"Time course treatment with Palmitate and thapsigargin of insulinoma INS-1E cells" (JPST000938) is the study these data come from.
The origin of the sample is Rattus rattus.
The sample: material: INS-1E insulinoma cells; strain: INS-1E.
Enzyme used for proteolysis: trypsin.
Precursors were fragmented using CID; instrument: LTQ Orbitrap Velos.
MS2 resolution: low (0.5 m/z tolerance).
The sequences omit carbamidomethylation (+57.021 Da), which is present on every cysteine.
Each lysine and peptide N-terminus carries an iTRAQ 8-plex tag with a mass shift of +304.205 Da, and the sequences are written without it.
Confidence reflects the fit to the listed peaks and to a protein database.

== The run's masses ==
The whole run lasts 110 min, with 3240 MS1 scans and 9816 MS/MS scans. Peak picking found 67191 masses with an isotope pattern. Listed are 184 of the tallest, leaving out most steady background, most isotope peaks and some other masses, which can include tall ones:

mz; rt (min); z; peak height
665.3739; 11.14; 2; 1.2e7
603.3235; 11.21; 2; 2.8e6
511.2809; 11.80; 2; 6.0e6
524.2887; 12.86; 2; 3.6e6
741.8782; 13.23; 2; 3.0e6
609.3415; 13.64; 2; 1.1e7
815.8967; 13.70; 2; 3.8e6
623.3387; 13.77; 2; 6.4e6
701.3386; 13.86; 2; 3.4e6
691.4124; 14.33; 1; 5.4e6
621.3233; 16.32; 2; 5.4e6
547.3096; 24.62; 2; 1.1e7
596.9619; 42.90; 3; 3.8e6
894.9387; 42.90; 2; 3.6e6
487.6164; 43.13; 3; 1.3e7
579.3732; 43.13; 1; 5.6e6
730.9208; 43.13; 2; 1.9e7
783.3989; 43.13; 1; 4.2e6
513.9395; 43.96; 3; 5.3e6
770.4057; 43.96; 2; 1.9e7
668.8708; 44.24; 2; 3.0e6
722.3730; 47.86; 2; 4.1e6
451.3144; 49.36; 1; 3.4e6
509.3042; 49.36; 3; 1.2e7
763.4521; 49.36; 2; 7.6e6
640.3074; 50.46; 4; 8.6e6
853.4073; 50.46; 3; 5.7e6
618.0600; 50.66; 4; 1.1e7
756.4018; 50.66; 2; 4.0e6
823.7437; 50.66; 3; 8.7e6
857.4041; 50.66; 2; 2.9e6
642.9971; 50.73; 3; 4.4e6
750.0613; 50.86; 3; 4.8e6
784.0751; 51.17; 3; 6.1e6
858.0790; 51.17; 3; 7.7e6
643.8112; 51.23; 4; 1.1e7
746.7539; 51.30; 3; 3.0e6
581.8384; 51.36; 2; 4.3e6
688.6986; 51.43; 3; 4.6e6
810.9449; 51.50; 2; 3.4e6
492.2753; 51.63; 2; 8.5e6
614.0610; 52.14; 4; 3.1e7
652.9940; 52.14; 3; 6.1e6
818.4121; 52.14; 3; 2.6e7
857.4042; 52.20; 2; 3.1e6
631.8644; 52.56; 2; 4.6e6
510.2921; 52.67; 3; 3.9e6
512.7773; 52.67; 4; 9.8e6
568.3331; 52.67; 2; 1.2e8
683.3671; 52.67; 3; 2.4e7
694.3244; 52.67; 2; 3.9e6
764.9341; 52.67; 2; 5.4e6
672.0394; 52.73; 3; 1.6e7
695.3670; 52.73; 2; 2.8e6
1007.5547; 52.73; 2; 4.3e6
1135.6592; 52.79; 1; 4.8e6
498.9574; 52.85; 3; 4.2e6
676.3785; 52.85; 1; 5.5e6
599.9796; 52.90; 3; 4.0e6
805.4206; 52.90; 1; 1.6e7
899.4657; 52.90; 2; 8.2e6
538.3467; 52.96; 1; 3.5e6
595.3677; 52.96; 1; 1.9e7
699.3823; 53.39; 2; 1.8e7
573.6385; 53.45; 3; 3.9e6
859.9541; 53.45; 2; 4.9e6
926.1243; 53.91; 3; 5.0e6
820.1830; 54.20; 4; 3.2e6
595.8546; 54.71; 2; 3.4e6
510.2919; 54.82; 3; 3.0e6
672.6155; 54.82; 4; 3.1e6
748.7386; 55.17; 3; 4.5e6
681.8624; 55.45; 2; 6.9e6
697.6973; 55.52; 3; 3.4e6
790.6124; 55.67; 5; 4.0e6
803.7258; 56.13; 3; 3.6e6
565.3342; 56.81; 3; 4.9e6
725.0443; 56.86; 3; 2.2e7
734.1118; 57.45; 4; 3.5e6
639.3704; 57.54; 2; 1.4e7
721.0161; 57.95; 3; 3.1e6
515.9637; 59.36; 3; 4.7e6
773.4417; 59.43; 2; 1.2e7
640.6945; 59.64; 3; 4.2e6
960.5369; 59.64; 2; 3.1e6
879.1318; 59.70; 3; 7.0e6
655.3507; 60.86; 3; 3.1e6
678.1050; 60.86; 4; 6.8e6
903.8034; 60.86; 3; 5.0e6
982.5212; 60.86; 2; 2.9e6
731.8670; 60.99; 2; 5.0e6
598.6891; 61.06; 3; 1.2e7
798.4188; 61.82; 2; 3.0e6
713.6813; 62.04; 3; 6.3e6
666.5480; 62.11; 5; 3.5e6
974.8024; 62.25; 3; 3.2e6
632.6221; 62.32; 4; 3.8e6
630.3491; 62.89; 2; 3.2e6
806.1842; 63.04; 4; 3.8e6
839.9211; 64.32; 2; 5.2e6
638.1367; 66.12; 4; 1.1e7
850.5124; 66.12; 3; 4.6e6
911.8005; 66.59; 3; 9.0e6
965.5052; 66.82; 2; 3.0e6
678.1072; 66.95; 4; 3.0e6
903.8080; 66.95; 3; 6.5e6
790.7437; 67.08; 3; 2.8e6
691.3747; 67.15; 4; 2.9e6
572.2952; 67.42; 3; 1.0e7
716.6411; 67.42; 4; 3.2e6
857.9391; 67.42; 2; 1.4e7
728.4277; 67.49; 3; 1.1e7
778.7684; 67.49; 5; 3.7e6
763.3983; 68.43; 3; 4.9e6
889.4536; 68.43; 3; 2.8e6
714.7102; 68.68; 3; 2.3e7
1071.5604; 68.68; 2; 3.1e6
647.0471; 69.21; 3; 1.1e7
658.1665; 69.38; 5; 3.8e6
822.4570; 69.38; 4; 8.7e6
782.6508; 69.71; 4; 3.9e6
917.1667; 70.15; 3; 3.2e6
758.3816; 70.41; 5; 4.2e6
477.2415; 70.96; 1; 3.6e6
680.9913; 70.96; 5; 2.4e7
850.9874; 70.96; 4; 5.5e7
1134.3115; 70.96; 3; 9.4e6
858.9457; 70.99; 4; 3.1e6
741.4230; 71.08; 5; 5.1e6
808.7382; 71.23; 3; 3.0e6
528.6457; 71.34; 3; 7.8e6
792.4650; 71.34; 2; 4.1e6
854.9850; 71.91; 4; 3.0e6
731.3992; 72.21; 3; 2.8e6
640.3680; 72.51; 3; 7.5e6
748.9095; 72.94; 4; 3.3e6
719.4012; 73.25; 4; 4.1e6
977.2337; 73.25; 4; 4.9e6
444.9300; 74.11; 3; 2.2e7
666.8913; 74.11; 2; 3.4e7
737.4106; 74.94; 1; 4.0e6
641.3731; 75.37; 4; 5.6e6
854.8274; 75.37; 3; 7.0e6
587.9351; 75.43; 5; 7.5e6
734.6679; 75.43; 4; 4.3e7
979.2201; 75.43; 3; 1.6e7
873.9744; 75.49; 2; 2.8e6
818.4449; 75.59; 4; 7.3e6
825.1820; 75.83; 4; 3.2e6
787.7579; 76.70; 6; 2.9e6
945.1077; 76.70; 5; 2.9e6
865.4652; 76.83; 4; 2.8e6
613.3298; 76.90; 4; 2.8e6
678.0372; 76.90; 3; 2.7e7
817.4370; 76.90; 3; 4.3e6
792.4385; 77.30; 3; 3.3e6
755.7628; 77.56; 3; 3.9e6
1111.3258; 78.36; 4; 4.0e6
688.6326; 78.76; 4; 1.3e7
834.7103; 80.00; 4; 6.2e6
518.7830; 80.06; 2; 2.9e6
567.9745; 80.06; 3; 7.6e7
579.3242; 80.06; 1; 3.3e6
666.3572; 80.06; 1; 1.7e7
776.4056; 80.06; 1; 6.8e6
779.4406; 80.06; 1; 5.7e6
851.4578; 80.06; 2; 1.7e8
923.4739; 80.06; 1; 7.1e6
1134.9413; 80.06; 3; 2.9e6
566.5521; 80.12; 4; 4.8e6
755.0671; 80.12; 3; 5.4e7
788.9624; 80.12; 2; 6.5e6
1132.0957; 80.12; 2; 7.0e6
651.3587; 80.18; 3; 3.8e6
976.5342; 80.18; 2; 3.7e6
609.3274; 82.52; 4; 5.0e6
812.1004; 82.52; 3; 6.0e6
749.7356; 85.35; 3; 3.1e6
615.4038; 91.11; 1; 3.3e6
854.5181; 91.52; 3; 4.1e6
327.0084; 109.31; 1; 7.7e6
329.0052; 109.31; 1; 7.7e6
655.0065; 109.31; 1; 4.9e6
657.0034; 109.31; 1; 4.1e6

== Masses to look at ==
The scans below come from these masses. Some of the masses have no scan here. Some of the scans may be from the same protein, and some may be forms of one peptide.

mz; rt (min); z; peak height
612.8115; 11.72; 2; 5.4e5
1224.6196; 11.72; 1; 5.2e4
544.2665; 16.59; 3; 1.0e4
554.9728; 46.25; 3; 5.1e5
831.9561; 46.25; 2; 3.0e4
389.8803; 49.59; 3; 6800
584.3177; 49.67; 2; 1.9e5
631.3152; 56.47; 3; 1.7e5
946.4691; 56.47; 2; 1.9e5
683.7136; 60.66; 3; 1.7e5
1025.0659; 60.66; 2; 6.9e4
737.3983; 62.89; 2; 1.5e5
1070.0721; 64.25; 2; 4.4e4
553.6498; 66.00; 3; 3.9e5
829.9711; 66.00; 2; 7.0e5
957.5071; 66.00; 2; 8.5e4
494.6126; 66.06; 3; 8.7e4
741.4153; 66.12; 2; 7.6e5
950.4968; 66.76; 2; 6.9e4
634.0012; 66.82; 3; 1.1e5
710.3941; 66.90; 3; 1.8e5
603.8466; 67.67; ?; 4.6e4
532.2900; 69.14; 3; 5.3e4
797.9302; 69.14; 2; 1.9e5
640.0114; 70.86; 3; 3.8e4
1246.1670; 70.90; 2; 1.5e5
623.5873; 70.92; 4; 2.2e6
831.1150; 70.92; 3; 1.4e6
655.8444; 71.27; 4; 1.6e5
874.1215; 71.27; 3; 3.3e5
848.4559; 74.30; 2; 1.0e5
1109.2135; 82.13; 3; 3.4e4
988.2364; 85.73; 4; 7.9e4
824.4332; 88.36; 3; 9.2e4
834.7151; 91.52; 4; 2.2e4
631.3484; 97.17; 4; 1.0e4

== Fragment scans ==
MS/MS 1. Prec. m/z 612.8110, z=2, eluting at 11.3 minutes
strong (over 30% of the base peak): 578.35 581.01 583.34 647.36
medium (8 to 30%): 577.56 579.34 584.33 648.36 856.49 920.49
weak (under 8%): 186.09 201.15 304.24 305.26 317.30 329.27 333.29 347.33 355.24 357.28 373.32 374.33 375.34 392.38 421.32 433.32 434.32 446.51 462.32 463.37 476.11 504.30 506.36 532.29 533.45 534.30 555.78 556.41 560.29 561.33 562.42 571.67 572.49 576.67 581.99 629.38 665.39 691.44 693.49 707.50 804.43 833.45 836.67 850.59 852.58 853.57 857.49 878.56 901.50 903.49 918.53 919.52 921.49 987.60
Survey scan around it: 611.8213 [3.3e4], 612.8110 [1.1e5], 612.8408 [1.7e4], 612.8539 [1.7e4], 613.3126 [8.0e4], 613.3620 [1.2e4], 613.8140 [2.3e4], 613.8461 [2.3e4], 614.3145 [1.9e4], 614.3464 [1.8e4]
Putative peptide: SADPEVM[Oxidation]R
Estimated confidence: 98%
Other candidates: n/a
Assigned peaks:
- 578.35: b3+
- 647.36: y5+
- 579.34: b3+ 13C
- 648.36: y5+ 13C
- 560.29: b3-H2O+
- 804.43: b5+
- 421.32: y3+
- 463.37: b2+
- 392.38: b1+
- 532.29: y4-H2O+
- 903.49: b6+
- 305.26: y2-NH3+
- 561.33: b3-H2O+ 13C

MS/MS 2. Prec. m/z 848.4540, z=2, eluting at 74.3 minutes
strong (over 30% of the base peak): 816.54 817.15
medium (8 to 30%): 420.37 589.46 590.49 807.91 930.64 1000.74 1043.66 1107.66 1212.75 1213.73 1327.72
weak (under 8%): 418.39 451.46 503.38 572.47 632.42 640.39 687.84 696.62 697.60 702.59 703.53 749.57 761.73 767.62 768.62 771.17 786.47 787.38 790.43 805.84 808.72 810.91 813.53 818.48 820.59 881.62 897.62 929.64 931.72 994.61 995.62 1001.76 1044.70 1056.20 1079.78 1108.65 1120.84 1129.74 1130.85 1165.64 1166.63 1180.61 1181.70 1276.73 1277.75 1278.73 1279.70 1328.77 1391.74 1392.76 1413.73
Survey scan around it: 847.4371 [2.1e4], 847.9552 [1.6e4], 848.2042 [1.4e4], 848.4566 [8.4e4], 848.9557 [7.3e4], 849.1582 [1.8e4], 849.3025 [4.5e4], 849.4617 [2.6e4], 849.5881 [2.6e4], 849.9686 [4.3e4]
Putative peptide: DM[Oxidation]EANLLPGFLR
Estimated confidence: 99%
Other candidates: n/a
Assigned peaks:
- 589.46: y5+
- 420.37: b1+
- 1107.66: b7+
- 590.49: y5+ 13C
- 1000.74: y9+
- 702.59: y6+
- 1391.74: b10-NH3+
- 1108.65: b7+ 13C
- 994.61: b6+
- 929.64: y8+
- 1392.76: b10-NH3+ 13C
- 1276.73: y11+
- 1277.75: y11+ 13C
- 572.47: y5-NH3+
- 1001.76: y9+ 13C
- 703.53: y6+ 13C
- 1129.74: y10+
- 1130.85: y10+ 13C
- 749.57: b4-H2O+
- 881.62: b5+
- 418.39: y3-NH3+
- 995.62: b6+ 13C

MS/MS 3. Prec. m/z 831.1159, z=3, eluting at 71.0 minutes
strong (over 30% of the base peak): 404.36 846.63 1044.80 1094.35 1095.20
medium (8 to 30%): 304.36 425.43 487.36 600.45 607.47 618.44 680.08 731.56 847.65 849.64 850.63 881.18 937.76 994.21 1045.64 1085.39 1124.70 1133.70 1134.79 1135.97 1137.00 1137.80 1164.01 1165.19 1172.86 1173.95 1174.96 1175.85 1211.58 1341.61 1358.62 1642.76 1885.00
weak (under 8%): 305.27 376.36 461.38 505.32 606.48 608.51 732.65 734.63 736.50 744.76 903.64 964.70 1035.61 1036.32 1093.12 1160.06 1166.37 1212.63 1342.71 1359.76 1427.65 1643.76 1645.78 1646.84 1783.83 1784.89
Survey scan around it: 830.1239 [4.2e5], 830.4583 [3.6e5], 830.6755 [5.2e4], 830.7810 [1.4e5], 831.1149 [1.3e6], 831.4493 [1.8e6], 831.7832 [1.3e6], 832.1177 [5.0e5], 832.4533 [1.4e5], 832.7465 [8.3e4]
Putative peptide: VTLLDGTEFSCDLEKR
Estimated confidence: 99%
Other candidates: n/a
Assigned peaks:
- 1044.80: y15++
- 404.36: b1+
- 846.63: b5+
- 849.64: y4+
- 680.08: y8++
- 937.76: y13++
- 607.47: y2+
- 881.18: y12++
- 618.44: b3+
- 425.43: y4++
- 1211.58: y7+
- 847.65: b5+ 13C
- 487.36: b2-H2O+
- 994.21: y14++
- 731.56: b4+
- 304.36: y2++
- 600.45: b3-H2O+
- 850.63: y4+ 13C
- 1885.00: b14+
- 1133.70: b8+
- 1358.62: y8+
- 1124.70: y6+
- 1642.76: b12+
- 606.48: y7++
- 505.32: b2+
- 736.50: y3+
- 964.70: y5+
- 1643.76: b12+ 13C
- 376.36: a1+
- 903.64: b6+
- 1212.63: y7+ 13C
- 1645.78: y11+
- 1646.84: y11+ 13C
- 1035.61: y15-H2O++
- 744.76: y9++
- 1359.76: y8+ 13C
- 608.51: y2+ 13C

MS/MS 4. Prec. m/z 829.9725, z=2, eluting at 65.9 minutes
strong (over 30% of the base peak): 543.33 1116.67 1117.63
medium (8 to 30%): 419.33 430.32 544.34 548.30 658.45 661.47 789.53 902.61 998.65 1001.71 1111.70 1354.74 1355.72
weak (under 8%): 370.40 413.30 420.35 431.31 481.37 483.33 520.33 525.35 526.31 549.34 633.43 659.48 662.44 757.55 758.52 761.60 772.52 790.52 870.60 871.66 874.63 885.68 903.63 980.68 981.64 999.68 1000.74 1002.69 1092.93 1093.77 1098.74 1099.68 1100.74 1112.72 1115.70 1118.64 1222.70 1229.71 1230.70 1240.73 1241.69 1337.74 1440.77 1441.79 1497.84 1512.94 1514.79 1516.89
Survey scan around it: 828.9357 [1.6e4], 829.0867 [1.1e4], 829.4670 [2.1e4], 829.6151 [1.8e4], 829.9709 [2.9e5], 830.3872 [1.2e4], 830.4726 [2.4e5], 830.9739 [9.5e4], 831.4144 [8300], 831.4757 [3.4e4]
Putative peptide: NELQLVDLPTGR
Estimated confidence: 99%
Other candidates: n/a
Assigned peaks:
- 543.33: y5+
- 1116.67: b7+
- 1117.63: b7+ 13C
- 544.34: y5+ 13C
- 789.53: b4+
- 1001.71: b6+
- 902.61: b5+
- 548.30: b2+
- 658.45: y6+
- 430.32: y4+
- 1111.70: y10+
- 661.47: b3+
- 998.65: y9+
- 419.33: b1+
- 1229.71: b8+
- 870.60: y8+
- 757.55: y7+
- 1240.73: y11+
- 1112.72: y10+ 13C
- 1099.68: b7-NH3+
- 1230.70: b8+ 13C
- 1002.69: b6+ 13C
- 790.52: b4+ 13C
- 903.63: b5+ 13C
- 999.68: y9+ 13C
- 1241.69: y11+ 13C
- 981.64: y9-NH3+
- 520.33: a2+
- 525.35: y5-H2O+
- 413.30: y4-NH3+
- 871.66: y8+ 13C
- 662.44: b3+ 13C
- 659.48: y6+ 13C
- 1222.70: y11-H2O+
- 1093.77: y10-H2O+
- 549.34: b2+ 13C
- 633.43: a3+
- 1100.74: b7-NH3+ 13C
- 420.35: b1+ 13C
- 758.52: y7+ 13C
- 980.68: y9-H2O+
- 431.31: y4+ 13C
- 772.52: b4-NH3+

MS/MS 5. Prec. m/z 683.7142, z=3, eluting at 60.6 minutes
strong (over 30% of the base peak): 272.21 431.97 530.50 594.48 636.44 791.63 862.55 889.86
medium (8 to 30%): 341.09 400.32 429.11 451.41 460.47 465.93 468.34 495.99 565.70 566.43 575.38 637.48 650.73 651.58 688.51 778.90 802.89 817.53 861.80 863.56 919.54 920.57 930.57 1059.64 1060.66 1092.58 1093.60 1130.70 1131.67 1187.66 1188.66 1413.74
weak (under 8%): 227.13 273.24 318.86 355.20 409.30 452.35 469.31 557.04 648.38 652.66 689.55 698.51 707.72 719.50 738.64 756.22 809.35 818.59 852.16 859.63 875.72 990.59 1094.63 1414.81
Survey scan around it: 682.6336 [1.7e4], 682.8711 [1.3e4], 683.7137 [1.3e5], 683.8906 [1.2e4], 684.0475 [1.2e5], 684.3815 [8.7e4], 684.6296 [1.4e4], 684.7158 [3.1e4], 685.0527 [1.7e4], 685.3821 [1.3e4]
Putative peptide: QAALELEAGPEPAPVPR
Estimated confidence: 99%
Other candidates: n/a
Assigned peaks:
- 889.86: b15++
- 862.55: y8+
- 636.44: y6+
- 530.50: b7++
- 791.63: b13++
- 272.21: y2+
- 594.48: b9++
- 431.97: y8++
- 919.54: y9+
- 565.70: b8++
- 817.53: b5+
- 1187.66: b9+
- 863.56: y8+ 13C
- 1130.70: b8+
- 468.34: y4+
- 637.48: y6+ 13C
- 1059.64: b7+
- 465.93: b6++
- 920.57: y9+ 13C
- 1188.66: b9+ 13C
- 460.47: y9++
- 688.51: b4+
- 1131.67: b8+ 13C
- 1413.74: b11+
- 451.41: y9-H2O++ or y4-NH3+
- 930.57: b6+
- 495.99: y10++
- 575.38: b3+
- 1060.66: b7+ 13C
- 756.22: b12++
- 990.59: y10+
- 818.59: b5+ 13C
- 707.72: b11++
- 689.55: b4+ 13C
- 469.31: y4+ 13C
- 1414.81: b11+ 13C
- 557.04: b8-H2O++
- 318.86: y6++
- 409.30: b5++
- 698.51: b11-H2O++

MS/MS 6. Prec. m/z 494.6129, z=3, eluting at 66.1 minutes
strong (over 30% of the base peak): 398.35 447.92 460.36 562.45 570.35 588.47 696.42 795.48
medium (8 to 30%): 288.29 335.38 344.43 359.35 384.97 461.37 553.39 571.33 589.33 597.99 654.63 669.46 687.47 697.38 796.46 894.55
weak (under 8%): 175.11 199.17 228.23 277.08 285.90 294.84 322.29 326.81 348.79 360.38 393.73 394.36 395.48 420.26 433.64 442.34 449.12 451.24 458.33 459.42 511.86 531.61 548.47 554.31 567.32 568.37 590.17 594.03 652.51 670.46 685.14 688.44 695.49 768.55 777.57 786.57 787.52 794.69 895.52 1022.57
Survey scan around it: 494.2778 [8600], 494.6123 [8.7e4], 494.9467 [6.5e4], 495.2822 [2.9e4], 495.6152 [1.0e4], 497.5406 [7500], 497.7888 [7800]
Putative peptide: DFEVVQTALR
Estimated confidence: 99%
Other candidates: n/a
Assigned peaks:
- 588.47: y5+
- 795.48: b4+
- 447.92: b5++
- 696.42: b3+
- 398.35: b4++
- 460.36: y4+
- 562.45: b7++
- 589.33: y5+ 13C
- 687.47: y6+
- 359.35: y3+
- 796.46: b4+ 13C
- 553.39: b7-H2O++
- 669.46: y6-H2O+
- 335.38: y6-H2O++
- 697.38: b3+ 13C
- 288.29: y2+
- 597.99: b8++
- 344.43: y6++
- 654.63: b9++
- 894.55: b5+
- 384.97: y7-H2O++
- 461.37: y4+ 13C
- 567.32: b2+
- 420.26: b1+
- 511.86: b6++
- 175.11: y1+
- 688.44: y6+ 13C
- 294.84: y5++
- 786.57: y7+
- 393.73: y7++
- 768.55: y7-H2O+
- 360.38: y3+ 13C
- 895.52: b5+ 13C
- 442.34: y4-H2O+
- 568.37: b2+ 13C
- 787.52: y7+ 13C
- 1022.57: b6+

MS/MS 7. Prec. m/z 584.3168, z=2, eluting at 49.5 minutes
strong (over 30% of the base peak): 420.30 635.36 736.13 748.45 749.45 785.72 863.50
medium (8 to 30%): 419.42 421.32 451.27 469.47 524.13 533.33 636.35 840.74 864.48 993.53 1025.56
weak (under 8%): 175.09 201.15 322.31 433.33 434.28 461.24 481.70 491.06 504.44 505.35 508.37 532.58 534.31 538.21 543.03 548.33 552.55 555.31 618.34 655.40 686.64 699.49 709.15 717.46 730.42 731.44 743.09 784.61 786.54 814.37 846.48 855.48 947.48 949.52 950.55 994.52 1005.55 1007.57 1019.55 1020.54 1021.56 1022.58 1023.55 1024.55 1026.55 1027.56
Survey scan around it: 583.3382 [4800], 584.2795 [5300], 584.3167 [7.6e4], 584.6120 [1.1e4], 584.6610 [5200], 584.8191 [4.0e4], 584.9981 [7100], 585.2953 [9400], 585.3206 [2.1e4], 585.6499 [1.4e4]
Putative peptide: DIPSFER
Estimated confidence: 99%
Other candidates: n/a
Assigned peaks:
- 420.30: b1+
- 748.45: y6+
- 635.36: y5+
- 749.45: y6+ 13C
- 533.33: b2+
- 636.35: y5+ 13C
- 421.32: b1+ 13C
- 451.27: y3+
- 993.53: b6+
- 618.34: y5-NH3+
- 505.35: a2+
- 175.09: y1+
- 534.31: b2+ 13C
- 730.42: y6-H2O+
- 994.52: b6+ 13C
- 538.21: y4+
- 699.49: b4-H2O+
- 717.46: b4+
- 846.48: b5-H2O+
- 434.28: y3-NH3+
- 433.33: y3-H2O+

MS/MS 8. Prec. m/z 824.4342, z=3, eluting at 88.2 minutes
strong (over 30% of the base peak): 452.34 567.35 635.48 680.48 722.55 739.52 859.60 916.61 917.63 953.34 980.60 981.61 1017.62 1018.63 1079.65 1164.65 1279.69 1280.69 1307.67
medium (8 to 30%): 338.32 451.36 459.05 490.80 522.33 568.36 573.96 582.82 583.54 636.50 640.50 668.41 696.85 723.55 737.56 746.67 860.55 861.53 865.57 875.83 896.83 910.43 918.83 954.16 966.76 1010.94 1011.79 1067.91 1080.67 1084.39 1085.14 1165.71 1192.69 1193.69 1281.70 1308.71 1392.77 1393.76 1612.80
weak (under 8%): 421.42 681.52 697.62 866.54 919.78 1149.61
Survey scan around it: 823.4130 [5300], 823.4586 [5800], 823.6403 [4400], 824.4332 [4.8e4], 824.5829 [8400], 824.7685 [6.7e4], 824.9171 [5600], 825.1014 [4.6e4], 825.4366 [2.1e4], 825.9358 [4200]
Putative peptide: FDLGQDVIDFTGHSLALYR
Estimated confidence: 99%
Other candidates: n/a
Assigned peaks:
- 916.61: y8+
- 980.60: b6+
- 722.55: y6+
- 567.35: b2+
- 1017.62: y9+
- 1079.65: b7+
- 917.63: y8+ 13C
- 1279.69: y11+
- 859.60: y7+
- 680.48: b3+
- 1307.67: b9+
- 981.61: b6+ 13C
- 953.34: y17++
- 1164.65: y10+
- 1280.69: y11+ 13C
- 1018.63: y9+ 13C
- 452.34: b1+
- 635.48: y5+
- 1192.69: b8+
- 723.55: y6+ 13C
- 1165.71: y10+ 13C
- 860.55: y7+ 13C
- 1010.94: y18++ or b16++
- 1308.71: b9+ 13C
- 1080.67: b7+ 13C
- 522.33: y4+
- 1392.77: y12+
- 451.36: y3+
- 737.56: b4+ or y13-H2O++
- 865.57: b5+
- 1393.76: y12+ 13C
- 568.36: b2+ 13C
- 582.82: y10++
- 1067.91: b17++
- 1193.69: b8+ 13C
- 640.50: y11++
- 1612.80: b12+
- 746.67: y13++
- 459.05: y8++ or y12-H2O+++
- 875.83: b13++
- 573.96: y10-H2O++
- 896.83: y16++
- 696.85: y12++
- 966.76: b15-H2O++
- 490.80: b6++
- 636.50: y5+ 13C
- 338.32: y2+
- 681.52: b3+ 13C

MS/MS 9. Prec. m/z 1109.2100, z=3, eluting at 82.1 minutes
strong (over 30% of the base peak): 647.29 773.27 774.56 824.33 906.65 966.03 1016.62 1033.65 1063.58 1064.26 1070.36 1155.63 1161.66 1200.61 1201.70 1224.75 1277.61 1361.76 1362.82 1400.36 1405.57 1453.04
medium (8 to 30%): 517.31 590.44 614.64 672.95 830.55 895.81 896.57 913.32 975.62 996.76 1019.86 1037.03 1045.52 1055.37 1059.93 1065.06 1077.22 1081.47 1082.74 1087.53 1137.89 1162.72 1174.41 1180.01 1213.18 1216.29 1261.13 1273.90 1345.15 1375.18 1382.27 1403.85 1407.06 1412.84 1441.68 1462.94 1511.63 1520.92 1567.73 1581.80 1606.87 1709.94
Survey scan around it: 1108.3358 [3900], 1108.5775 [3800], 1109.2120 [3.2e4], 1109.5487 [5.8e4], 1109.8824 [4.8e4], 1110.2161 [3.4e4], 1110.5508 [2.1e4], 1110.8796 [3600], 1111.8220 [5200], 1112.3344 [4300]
Putative peptide: SYFAFLQTVTGSGM[Oxidation]SEVIANQGAENVER
Estimated confidence: 90%
Other candidates: n/a
Assigned peaks:
- 1200.61: y11+
- 1016.62: y9+
- 1362.82: b9+ 13C
- 1361.76: b9+
- 774.56: y7+
- 1063.58: b17++
- 1033.65: b6+
- 1405.57: b24++
- 1161.66: b7+
- 1201.70: y11+ 13C
- 1155.63: b19++
- 1277.61: y24++
- 1162.72: b7+ 13C
- 1087.53: y10+
- 1606.87: b12+
- 517.31: y4+

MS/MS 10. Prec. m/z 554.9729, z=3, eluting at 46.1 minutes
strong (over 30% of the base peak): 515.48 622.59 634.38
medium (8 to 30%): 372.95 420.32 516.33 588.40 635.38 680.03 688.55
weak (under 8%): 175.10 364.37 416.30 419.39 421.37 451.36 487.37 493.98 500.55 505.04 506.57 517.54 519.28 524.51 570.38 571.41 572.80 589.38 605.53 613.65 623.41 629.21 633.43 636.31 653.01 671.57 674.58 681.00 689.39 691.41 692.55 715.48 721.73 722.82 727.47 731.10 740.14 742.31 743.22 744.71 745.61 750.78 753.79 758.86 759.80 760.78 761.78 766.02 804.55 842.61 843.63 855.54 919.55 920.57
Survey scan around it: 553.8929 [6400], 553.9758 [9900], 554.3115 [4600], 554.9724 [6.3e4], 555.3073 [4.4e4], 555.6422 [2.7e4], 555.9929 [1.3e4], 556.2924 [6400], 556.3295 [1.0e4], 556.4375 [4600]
Putative peptide: DVDGLDRTAGAIR
Estimated confidence: 99%
Other candidates: n/a
Assigned peaks:
- 515.48: y10++
- 634.38: b3+
- 622.59: y12++
- 420.32: b1+
- 372.95: y7++
- 688.55: b11++
- 635.38: b3+ 13C
- 588.40: y6+
- 487.37: y5+
- 519.28: b2+
- 919.55: b6+
- 175.10: y1+
- 691.41: b4+
- 653.01: b10++
- 416.30: y4+
- 421.37: b1+ 13C
- 589.38: y6+ 13C
- 804.55: b5+
- 920.57: b6+ 13C
- 692.55: b4+ 13C

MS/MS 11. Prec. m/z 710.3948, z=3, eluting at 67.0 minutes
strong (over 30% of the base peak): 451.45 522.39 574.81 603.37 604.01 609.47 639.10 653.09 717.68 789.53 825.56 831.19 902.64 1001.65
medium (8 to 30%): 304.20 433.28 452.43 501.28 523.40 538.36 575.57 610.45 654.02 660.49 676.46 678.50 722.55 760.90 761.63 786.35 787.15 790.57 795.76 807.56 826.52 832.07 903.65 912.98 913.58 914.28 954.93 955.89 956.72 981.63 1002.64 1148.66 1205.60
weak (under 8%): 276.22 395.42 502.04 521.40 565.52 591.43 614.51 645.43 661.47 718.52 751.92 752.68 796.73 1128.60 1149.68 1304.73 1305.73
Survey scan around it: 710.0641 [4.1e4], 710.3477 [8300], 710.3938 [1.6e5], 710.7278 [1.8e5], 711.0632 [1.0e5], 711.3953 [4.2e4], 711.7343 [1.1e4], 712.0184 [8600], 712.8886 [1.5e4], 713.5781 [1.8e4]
Putative peptide: DAANILVM[Oxidation]GVESSAK
Estimated confidence: 99%
Other candidates: n/a
Assigned peaks:
- 653.09: b10++
- 825.56: y5+
- 451.45: y1+
- 522.39: y2+
- 1001.65: b7+
- 609.47: y3+
- 603.37: b9++
- 902.64: b6+
- 789.53: b5+
- 717.68: b11++
- 574.81: b8++
- 831.19: b14-H2O++
- 1002.64: b7+ 13C
- 826.52: y5+ 13C
- 760.90: b12++
- 903.65: b6+ 13C
- 501.28: b7++
- 807.56: y5-H2O+
- 1148.66: b8+
- 452.43: y1+ 13C
- 790.57: b5+ 13C
- 795.76: b13-H2O++
- 676.46: b4+
- 523.40: y2+ 13C
- 610.45: y3+ 13C
- 981.63: y7+
- 1205.60: b9+
- 678.50: y4-H2O+
- 1304.73: b10+
- 395.42: b5++
- 1149.68: b8+ 13C
- 751.92: b12-H2O++
- 1128.60: y8+
- 614.51: y9++
- 1305.73: b10+ 13C
- 591.43: y3-H2O+

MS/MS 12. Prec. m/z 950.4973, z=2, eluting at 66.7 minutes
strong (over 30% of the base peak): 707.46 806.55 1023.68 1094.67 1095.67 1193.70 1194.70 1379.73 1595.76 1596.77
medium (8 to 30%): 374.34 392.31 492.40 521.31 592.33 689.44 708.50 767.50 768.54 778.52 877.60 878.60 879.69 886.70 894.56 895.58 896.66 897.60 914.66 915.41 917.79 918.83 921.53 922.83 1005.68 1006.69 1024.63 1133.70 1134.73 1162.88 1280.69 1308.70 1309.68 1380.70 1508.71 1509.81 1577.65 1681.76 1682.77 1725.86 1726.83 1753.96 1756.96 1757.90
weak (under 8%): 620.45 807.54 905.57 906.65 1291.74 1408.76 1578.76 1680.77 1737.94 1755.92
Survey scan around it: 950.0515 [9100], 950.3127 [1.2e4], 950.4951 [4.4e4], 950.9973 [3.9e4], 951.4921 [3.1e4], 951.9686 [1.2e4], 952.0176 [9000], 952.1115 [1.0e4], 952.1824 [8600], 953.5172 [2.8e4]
Putative peptide: SEADVAQQFQFAVR
Estimated confidence: 99%
Other candidates: n/a
Assigned peaks:
- 707.46: b4+
- 1193.70: y10+
- 1094.67: y9+
- 1194.70: y10+ 13C
- 806.55: b5+
- 1379.73: y12+
- 1023.68: y8+
- 1095.67: y9+ 13C
- 895.58: y7+
- 877.60: b6+
- 1308.70: y11+
- 1508.71: y13+
- 767.50: y6+
- 521.31: b2+
- 1005.68: b7+
- 708.50: b4+ 13C
- 1380.70: y12+ 13C
- 1309.68: y11+ 13C
- 896.66: y7+ 13C
- 1133.70: b8+
- 592.33: b3+
- 1024.63: y8+ 13C
- 1509.81: y13+ 13C
- 1725.86: b13+
- 1134.73: b8+ 13C
- 492.40: y4+
- 1280.69: b9+
- 689.44: b4-H2O+
- 1726.83: b13+ 13C
- 392.31: b1+
- 778.52: a5+
- 768.54: y6+ 13C
- 1408.76: b10+
- 807.54: b5+ 13C
- 620.45: y5+
- 1291.74: y11-NH3+

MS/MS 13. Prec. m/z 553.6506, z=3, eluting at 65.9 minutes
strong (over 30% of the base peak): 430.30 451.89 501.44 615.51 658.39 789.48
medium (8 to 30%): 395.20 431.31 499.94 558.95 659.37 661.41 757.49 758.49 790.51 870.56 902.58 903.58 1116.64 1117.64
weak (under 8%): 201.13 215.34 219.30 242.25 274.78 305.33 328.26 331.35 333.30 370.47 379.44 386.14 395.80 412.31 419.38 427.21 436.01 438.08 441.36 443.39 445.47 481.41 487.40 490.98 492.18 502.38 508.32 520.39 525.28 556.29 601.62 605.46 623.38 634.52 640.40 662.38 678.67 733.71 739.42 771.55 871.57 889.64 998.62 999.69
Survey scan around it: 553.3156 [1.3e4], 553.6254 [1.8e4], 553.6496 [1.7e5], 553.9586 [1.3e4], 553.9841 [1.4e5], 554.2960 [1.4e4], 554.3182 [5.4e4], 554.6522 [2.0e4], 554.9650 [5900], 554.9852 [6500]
Same neutral mass as scan 4, in a different charge state and at about the same time. Recurring here: that scan's b4+, b5+, b7+, y4+, y6+, y7+, y8+ and y9+.
Putative peptide: NELQLVDLPTGR
Estimated confidence: 99%
Other candidates: n/a
Assigned peaks:
- 430.30: y4+
- 658.39: y6+
- 451.89: b5++
- 615.51: b8++
- 501.44: b6++
- 789.48: b4+
- 902.58: b5+
- 757.49: y7+
- 558.95: b7++
- 659.37: y6+ 13C
- 1116.64: b7+
- 431.31: y4+ 13C
- 661.41: b3+
- 395.20: b4++
- 870.56: y8+
- 903.58: b5+ 13C
- 790.51: b4+ 13C
- 758.49: y7+ 13C
- 1117.64: b7+ 13C
- 499.94: y9++
- 436.01: y8++
- 419.38: b1+
- 490.98: y9-H2O++
- 871.57: y8+ 13C
- 379.44: y7++
- 640.40: y6-H2O+
- 520.39: a2+
- 739.42: y7-H2O+
- 998.62: y9+
- 662.38: b3+ 13C
- 525.28: y5-H2O+
- 999.69: y9+ 13C

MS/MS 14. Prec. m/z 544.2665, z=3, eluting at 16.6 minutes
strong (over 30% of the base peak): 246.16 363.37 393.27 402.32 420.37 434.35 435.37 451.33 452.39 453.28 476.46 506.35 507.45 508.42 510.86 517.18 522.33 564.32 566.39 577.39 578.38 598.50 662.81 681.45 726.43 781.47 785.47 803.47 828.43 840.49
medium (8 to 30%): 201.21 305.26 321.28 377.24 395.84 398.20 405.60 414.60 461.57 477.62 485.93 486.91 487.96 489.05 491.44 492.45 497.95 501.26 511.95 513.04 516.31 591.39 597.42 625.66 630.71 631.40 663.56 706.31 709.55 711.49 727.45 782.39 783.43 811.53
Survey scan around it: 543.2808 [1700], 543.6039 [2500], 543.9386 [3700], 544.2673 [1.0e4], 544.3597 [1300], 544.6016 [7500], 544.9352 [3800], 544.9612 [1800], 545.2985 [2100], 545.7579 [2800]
Putative peptide: SSSDM[Oxidation]PETITSR
Estimated confidence: 99%
Other candidates: n/a
Assigned peaks:
- 828.43: b5+
- 402.32: y7++
- 803.47: y7+
- 577.39: y5+
- 681.45: b4+
- 566.39: b3+
- 363.37: y3+
- 451.33: a2+
- 706.31: y6+

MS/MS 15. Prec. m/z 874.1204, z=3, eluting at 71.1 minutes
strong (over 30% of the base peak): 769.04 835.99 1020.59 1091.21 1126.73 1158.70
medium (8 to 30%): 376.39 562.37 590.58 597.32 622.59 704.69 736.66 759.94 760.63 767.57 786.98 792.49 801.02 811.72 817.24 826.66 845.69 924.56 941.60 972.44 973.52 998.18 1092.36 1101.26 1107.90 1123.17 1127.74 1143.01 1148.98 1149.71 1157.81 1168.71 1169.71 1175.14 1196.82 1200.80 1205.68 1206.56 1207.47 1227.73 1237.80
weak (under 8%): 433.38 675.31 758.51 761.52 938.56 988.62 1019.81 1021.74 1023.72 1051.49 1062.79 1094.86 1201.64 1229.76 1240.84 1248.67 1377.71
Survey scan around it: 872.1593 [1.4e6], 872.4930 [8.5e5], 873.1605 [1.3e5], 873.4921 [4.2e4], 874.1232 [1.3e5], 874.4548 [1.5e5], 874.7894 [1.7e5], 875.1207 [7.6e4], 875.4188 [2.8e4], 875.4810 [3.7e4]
Putative peptide: AGELTEDEVERVITIM[Oxidation]QNPR
Estimated confidence: 99%
Other candidates: n/a
Assigned peaks:
- 1020.59: b7+
- 1123.17: y19++
- 736.66: y12++
- 801.02: y13++
- 376.39: b1+
- 562.37: b3+
- 1149.71: b8+
- 817.24: b12++
- 622.59: y10++
- 1175.14: b18++
- 767.57: b11++
- 675.31: b4+
- 1377.71: b10+
- 1021.74: b7+ 13C
- 433.38: b2+
- 1248.67: b9+
- 1094.86: y18++
- 988.62: y8+

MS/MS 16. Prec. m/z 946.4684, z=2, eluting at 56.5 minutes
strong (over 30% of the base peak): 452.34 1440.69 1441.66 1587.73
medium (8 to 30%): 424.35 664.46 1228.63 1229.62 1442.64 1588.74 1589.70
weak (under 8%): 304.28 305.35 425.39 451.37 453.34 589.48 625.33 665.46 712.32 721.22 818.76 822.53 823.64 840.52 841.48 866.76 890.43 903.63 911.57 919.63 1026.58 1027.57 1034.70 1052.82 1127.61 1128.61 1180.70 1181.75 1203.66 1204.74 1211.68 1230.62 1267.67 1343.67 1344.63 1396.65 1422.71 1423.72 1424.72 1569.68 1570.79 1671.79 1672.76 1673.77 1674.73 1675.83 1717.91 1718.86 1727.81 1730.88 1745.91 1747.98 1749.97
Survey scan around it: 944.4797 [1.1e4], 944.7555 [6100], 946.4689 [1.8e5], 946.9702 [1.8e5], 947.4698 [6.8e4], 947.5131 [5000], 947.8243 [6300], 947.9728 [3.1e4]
Putative peptide: FPDTTSVQSSSFER
Estimated confidence: 99%
Other candidates: n/a
Assigned peaks:
- 1440.69: y13+
- 1441.66: y13+ 13C
- 452.34: b1+
- 1228.63: y11+
- 424.35: a1+
- 1229.62: y11+ 13C
- 664.46: b3+
- 453.34: b1+ 13C
- 840.52: y7+
- 712.32: y6+
- 1026.58: y9+
- 1422.71: y13-H2O+
- 451.37: y3+
- 1343.67: y12+
- 1127.61: y10+
- 841.48: y7+ 13C
- 1027.57: y9+ 13C
- 665.46: b3+ 13C
- 1344.63: y12+ 13C
- 1180.70: b8+
- 1128.61: y10+ 13C
- 1034.70: b7-H2O+
- 304.28: y2+
- 1717.91: b13+
- 625.33: y5+
- 1718.86: b13+ 13C
- 1181.75: b8+ 13C
- 1267.67: b9+

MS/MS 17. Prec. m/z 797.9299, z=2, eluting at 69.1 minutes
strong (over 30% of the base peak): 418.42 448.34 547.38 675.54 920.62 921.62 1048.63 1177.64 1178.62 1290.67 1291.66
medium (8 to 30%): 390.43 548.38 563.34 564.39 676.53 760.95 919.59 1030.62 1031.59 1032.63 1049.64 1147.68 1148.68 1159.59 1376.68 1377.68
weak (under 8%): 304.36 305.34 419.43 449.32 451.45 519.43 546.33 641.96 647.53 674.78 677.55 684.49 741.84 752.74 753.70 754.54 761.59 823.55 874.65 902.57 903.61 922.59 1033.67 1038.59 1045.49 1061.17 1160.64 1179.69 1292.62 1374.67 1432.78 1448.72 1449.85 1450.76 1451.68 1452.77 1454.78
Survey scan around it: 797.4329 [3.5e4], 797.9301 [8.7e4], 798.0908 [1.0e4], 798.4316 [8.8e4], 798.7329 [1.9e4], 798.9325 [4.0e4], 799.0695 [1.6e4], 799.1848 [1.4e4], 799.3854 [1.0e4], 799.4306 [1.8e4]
Putative peptide: LEQPFIDCIR
Estimated confidence: 99%
Other candidates: n/a
Assigned peaks:
- 920.62: y7+
- 1290.67: b8-NH3+
- 675.54: b3+
- 1177.64: y9+
- 1291.66: b8-NH3+ 13C
- 448.34: y3+
- 418.42: b1+
- 547.38: b2+
- 1178.62: y9+ 13C
- 921.62: y7+ 13C
- 1048.63: y8+
- 1031.59: y8-NH3+
- 1147.68: b7+
- 1049.64: y8+ 13C
- 1148.68: b7+ 13C
- 563.34: y4+
- 919.59: b5+
- 548.38: b2+ 13C
- 1030.62: y8-H2O+
- 1159.59: y9-H2O+
- 390.43: a1+
- 449.32: y3+ 13C
- 823.55: y6+
- 519.43: a2+
- 419.43: b1+ 13C
- 647.53: a3+
- 903.61: y7-NH3+
- 546.33: y4-NH3+

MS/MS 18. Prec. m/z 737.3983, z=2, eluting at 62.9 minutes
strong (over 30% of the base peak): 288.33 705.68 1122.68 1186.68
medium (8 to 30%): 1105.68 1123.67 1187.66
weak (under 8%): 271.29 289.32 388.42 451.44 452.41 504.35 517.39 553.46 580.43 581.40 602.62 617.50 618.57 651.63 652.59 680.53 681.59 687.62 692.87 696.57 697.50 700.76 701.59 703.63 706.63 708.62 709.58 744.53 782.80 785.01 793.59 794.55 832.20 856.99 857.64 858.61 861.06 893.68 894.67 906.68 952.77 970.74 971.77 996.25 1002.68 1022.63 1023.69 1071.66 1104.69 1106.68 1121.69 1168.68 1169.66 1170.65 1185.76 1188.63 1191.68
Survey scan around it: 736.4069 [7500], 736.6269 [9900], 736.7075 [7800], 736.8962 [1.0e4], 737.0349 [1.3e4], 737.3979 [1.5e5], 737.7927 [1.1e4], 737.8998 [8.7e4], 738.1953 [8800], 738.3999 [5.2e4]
Putative peptide: M[Oxidation]EYILTDIR
Estimated confidence: 99%
Other candidates: n/a
Assigned peaks:
- 288.33: y2+
- 1186.68: b7+
- 1187.66: b7+ 13C
- 1022.63: y8+
- 1169.66: b7-NH3+
- 893.68: y7+
- 857.64: b4+
- 970.74: b5+
- 617.50: y5+
- 1170.65: b7-NH3+ 13C
- 894.67: y7+ 13C
- 452.41: b1+
- 581.40: b2+
- 1023.69: y8+ 13C
- 1168.68: b7-H2O+
- 952.77: b5-H2O+
- 858.61: b4+ 13C
- 971.77: b5+ 13C
- 618.57: y5+ 13C

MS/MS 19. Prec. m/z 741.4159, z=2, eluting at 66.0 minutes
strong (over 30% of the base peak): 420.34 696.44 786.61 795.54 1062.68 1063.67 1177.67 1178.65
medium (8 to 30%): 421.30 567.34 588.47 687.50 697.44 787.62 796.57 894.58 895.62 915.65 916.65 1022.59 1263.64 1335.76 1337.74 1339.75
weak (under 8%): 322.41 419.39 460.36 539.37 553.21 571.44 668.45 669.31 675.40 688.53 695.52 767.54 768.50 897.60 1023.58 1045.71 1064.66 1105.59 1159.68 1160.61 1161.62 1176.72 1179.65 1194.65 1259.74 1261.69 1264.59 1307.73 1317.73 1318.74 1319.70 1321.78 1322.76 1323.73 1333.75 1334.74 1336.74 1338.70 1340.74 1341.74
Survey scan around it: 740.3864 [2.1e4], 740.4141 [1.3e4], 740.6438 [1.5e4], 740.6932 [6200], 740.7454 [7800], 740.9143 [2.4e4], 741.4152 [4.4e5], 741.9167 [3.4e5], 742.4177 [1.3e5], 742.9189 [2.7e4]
The same neutral mass as scan 6, at another charge and at about the same time. The peaks in common include that scan's b3+, b4+, b5+, b6+, y4+, y5+, y6+ and y7+.
Putative peptide: DFEVVQTALR
Estimated confidence: 99%
Other candidates: n/a
Assigned peaks:
- 1062.68: y9+
- 1177.67: b8-NH3+
- 420.34: b1+
- 1178.65: b8-NH3+ 13C
- 1063.67: y9+ 13C
- 786.61: y7+
- 696.44: b3+
- 795.54: b4+
- 687.50: y6+
- 915.65: y8+
- 894.58: b5+
- 567.34: b2+
- 787.62: y7+ 13C
- 588.47: y5+
- 796.57: b4+ 13C
- 916.65: y8+ 13C
- 421.30: b1+ 13C
- 697.44: b3+ 13C
- 1022.59: b6+
- 895.62: b5+ 13C
- 539.37: a2+
- 688.53: y6+ 13C
- 460.36: y4+
- 1307.73: b9+
- 1176.72: b8-H2O+
- 668.45: a3+
- 767.54: a4+
- 571.44: y5-NH3+
- 1194.65: b8+
- 1023.58: b6+ 13C
- 1045.71: y9-NH3+
- 897.60: y8-H2O+
- 1105.59: b7-H2O+

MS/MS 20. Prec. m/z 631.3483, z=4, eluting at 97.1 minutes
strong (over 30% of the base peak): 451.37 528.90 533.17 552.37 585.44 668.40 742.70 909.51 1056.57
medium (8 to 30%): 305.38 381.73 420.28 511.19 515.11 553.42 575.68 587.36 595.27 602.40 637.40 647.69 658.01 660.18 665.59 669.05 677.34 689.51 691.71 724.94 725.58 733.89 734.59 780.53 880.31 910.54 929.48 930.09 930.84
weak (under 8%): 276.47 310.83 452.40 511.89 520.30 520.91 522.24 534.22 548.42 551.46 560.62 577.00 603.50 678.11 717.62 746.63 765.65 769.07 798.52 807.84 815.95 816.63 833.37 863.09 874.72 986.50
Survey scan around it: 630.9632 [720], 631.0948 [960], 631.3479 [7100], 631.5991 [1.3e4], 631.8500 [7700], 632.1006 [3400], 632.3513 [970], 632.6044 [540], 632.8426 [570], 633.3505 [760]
Putative peptide: DISCEFLSNIFQVLTK
Estimated confidence: 99%
Other candidates: n/a
Assigned peaks:
- 552.37: y2+
- 451.37: y1+
- 909.51: b5+
- 585.44: b7++
- 742.70: b10++
- 668.40: y9-H2O++
- 1056.57: b6+
- 528.90: b6++
- 665.59: y3+
- 602.40: b3-H2O+
- 929.48: b13++
- 553.42: y2+ 13C
- 880.31: b12++
- 724.94: y10-H2O++
- 420.28: b1+
- 910.54: b5+ 13C
- 780.53: b4+
- 815.95: b11++
- 798.52: y11-H2O++
- 577.00: y7++
- 603.50: b3-H2O+ 13C
- 452.40: y1+ 13C
- 863.09: y12-H2O++
- 746.63: y4-H2O+

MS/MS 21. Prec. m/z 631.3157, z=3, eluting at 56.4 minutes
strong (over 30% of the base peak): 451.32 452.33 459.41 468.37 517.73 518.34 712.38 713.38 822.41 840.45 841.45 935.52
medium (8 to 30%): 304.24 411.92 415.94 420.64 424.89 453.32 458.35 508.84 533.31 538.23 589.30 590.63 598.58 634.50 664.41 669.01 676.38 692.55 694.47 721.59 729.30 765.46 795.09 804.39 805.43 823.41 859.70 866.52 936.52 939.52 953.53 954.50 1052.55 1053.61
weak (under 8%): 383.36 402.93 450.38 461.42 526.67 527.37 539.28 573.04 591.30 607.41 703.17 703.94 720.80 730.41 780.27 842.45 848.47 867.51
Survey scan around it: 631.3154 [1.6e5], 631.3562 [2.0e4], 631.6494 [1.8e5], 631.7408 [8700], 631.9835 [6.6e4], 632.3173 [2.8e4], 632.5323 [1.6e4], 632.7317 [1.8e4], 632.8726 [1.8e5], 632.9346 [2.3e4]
Same neutral mass as scan 16, in a different charge state and at about the same time. The peaks in common include that scan's b1+, b3+, y2+, y3+, y6+ and y7+.
Putative peptide: FPDTTSVQSSSFER
Estimated confidence: 99%
Other candidates: n/a
Assigned peaks:
- 712.38: y6+
- 840.45: y7+
- 452.33: b1+
- 517.73: b7-H2O++
- 935.52: b6-H2O+
- 841.45: y7+ 13C
- 713.38: y6+ 13C
- 451.32: y3+
- 538.23: y4+
- 936.52: b6-H2O+ 13C
- 953.53: b6+
- 1052.55: b7+
- 866.52: b5+
- 669.01: b10-H2O++
- 721.59: b11++
- 411.92: y7-H2O++
- 453.32: b1+ 13C
- 420.64: y7++
- 634.50: b9++
- 664.41: b3+
- 765.46: b4+
- 304.24: y2+
- 859.70: b13++
- 954.50: b6+ 13C
- 939.52: y8+
- 795.09: b12++
- 1053.61: b7+ 13C
- 867.51: b5+ 13C
- 539.28: y4+ 13C
- 607.41: y5-H2O+
- 461.42: y8-H2O++
- 720.80: y13++
- 848.47: b5-H2O+

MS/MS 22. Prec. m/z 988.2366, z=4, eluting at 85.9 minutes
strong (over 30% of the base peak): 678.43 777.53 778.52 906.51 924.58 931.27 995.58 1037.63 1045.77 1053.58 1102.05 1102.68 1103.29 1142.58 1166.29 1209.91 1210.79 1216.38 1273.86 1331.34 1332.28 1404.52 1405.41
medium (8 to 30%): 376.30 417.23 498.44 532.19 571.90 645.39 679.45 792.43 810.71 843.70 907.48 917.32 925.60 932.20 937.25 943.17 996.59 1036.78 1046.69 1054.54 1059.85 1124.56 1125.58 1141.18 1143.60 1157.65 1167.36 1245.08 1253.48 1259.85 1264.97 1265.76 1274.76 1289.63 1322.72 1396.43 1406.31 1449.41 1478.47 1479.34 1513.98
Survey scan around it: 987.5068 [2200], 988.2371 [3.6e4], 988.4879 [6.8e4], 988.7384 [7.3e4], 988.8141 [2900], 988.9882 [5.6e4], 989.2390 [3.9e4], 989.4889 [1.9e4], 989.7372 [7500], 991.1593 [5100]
Putative peptide: ATSNVFAM[Oxidation]FDQSQIQEFKEAFNM[Oxidation]IDQNR
Estimated confidence: 99%
Other candidates: n/a
Assigned peaks:
- 777.53: b5+
- 924.58: b6+
- 1209.91: y17++
- 931.27: b14++
- 1331.34: y19++
- 906.51: y7+
- 1142.58: b8+
- 1045.77: y14++
- 1166.29: y16++
- 1053.58: y8+
- 995.58: b7+
- 1102.05: y15++
- 1273.86: y18++
- 778.52: b5+ 13C
- 678.43: b4+
- 925.60: b6+ 13C
- 917.32: y12++
- 907.48: y7+ 13C
- 843.70: y11++ or y18-H2O+++
- 1054.54: y8+ 13C
- 1124.56: y9+
- 1036.78: y14-H2O++
- 532.19: y4+
- 1059.85: b16++
- 376.30: b1+
- 1143.60: b8+ 13C
- 792.43: y6+
- 498.44: b7++
- 1253.48: y10+
- 1478.47: y21++
- 417.23: y3+
- 996.59: b7+ 13C
- 1513.98: y22++ or b21-H2O++
- 645.39: y5+
- 1289.63: b9+
- 1449.41: b20++
- 679.45: b4+ 13C

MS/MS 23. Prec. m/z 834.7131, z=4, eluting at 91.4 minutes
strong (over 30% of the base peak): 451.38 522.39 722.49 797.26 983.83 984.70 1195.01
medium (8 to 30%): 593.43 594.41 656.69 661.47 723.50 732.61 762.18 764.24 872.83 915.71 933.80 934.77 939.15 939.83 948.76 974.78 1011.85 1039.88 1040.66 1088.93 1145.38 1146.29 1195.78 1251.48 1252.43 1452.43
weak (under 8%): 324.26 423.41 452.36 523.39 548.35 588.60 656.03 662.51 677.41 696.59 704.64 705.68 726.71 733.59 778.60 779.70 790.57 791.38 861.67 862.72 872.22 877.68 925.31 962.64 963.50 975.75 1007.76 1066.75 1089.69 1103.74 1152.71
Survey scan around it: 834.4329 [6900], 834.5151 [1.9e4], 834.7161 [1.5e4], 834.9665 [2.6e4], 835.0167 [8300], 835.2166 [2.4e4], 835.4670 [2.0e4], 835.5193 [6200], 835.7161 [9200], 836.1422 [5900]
Putative peptide: AVM[Oxidation]DHVSDSFLETNVPLLVLIEAAK
Estimated confidence: 99%
Other candidates: n/a
Assigned peaks:
- 983.83: b15++
- 451.38: y1+
- 522.39: y2+
- 1195.01: b19++
- 722.49: y4+
- 593.43: y3+
- 1251.48: b20++
- 1145.38: b18++
- 762.18: b11++
- 933.80: b14++
- 1088.93: b17++
- 974.78: b15-H2O++
- 723.50: y4+ 13C
- 948.76: y6+
- 452.36: y1+ 13C
- 523.39: y2+ 13C
- 588.60: b8++

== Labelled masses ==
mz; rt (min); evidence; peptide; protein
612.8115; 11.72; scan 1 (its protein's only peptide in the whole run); SADPEVM[Oxidation]R; Ercc6l (rests on one peptide)
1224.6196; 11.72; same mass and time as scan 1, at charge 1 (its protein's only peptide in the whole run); SADPEVM[Oxidation]R; Ercc6l (rests on one peptide)
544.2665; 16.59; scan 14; SSSDM[Oxidation]PETITSR; Hm13
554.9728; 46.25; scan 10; DVDGLDRTAGAIR; Ctnna1
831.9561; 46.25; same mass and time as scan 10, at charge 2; DVDGLDRTAGAIR; Ctnna1
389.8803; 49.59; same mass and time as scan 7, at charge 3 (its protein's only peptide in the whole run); DIPSFER; Psmd8 (rests on one peptide)
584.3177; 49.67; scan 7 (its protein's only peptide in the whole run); DIPSFER; Psmd8 (rests on one peptide)
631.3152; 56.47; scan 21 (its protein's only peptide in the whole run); FPDTTSVQSSSFER; Sltm (rests on one peptide)
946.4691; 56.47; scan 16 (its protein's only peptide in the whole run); FPDTTSVQSSSFER; Sltm (rests on one peptide)
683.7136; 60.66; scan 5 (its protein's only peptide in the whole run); QAALELEAGPEPAPVPR; Rnf135 (rests on one peptide)
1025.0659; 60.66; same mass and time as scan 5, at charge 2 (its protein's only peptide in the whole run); QAALELEAGPEPAPVPR; Rnf135 (rests on one peptide)
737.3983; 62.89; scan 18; M[Oxidation]EYILTDIR; Tubgcp3
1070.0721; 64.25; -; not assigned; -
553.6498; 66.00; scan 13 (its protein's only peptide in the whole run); NELQLVDLPTGR; Wdr11 (rests on one peptide)
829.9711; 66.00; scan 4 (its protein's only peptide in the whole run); NELQLVDLPTGR; Wdr11 (rests on one peptide)
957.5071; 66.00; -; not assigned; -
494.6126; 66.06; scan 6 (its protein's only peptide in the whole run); DFEVVQTALR; Ints1 (rests on one peptide)
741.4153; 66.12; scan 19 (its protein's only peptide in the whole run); DFEVVQTALR; Ints1 (rests on one peptide)
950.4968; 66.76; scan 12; SEADVAQQFQFAVR; Tubgcp3
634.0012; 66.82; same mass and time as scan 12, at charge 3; SEADVAQQFQFAVR; Tubgcp3
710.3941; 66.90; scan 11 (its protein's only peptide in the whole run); DAANILVM[Oxidation]GVESSAK; Rmnd1 (rests on one peptide)
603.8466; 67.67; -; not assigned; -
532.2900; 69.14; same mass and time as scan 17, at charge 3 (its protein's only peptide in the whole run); LEQPFIDCIR; Prepl (rests on one peptide)
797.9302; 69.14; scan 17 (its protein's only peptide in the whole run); LEQPFIDCIR; Prepl (rests on one peptide)
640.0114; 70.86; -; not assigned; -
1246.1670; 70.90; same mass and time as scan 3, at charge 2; VTLLDGTEFSCDLEKR; Epb41l2
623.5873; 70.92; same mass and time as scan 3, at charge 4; VTLLDGTEFSCDLEKR; Epb41l2
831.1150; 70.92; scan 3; VTLLDGTEFSCDLEKR; Epb41l2
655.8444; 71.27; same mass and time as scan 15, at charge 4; AGELTEDEVERVITIM[Oxidation]QNPR; Rps18
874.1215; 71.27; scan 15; AGELTEDEVERVITIM[Oxidation]QNPR; Rps18
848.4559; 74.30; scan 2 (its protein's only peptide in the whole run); DM[Oxidation]EANLLPGFLR; Orc5 (rests on one peptide)
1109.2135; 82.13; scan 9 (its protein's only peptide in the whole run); SYFAFLQTVTGSGM[Oxidation]SEVIANQGAENVER; Xpot (rests on one peptide)
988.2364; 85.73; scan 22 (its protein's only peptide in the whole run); ATSNVFAM[Oxidation]FDQSQIQEFKEAFNM[Oxidation]IDQNR; Rlc-a (or a close relative) (rests on one peptide)
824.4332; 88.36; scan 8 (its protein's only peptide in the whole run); FDLGQDVIDFTGHSLALYR; Gdi2 (rests on one peptide)
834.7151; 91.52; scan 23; AVM[Oxidation]DHVSDSFLETNVPLLVLIEAAK; Ctnna1
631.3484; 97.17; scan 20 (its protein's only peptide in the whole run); DISCEFLSNIFQVLTK; Saal1 (rests on one peptide)

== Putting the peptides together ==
- Scans 10 and 23: 2 peptides of Catenin alpha-1 (Ctnna1, Q5U302, Rattus norvegicus). These scans cover residues 401-425 and 550-562 of its 922 residues.
- Scans 12 and 18: 2 peptides of Tubulin gamma complex component 3 (Tubgcp3, A0A8I6GLP6, Rattus norvegicus). These scans cover residues 24-37 and 701-709 of its 935 residues.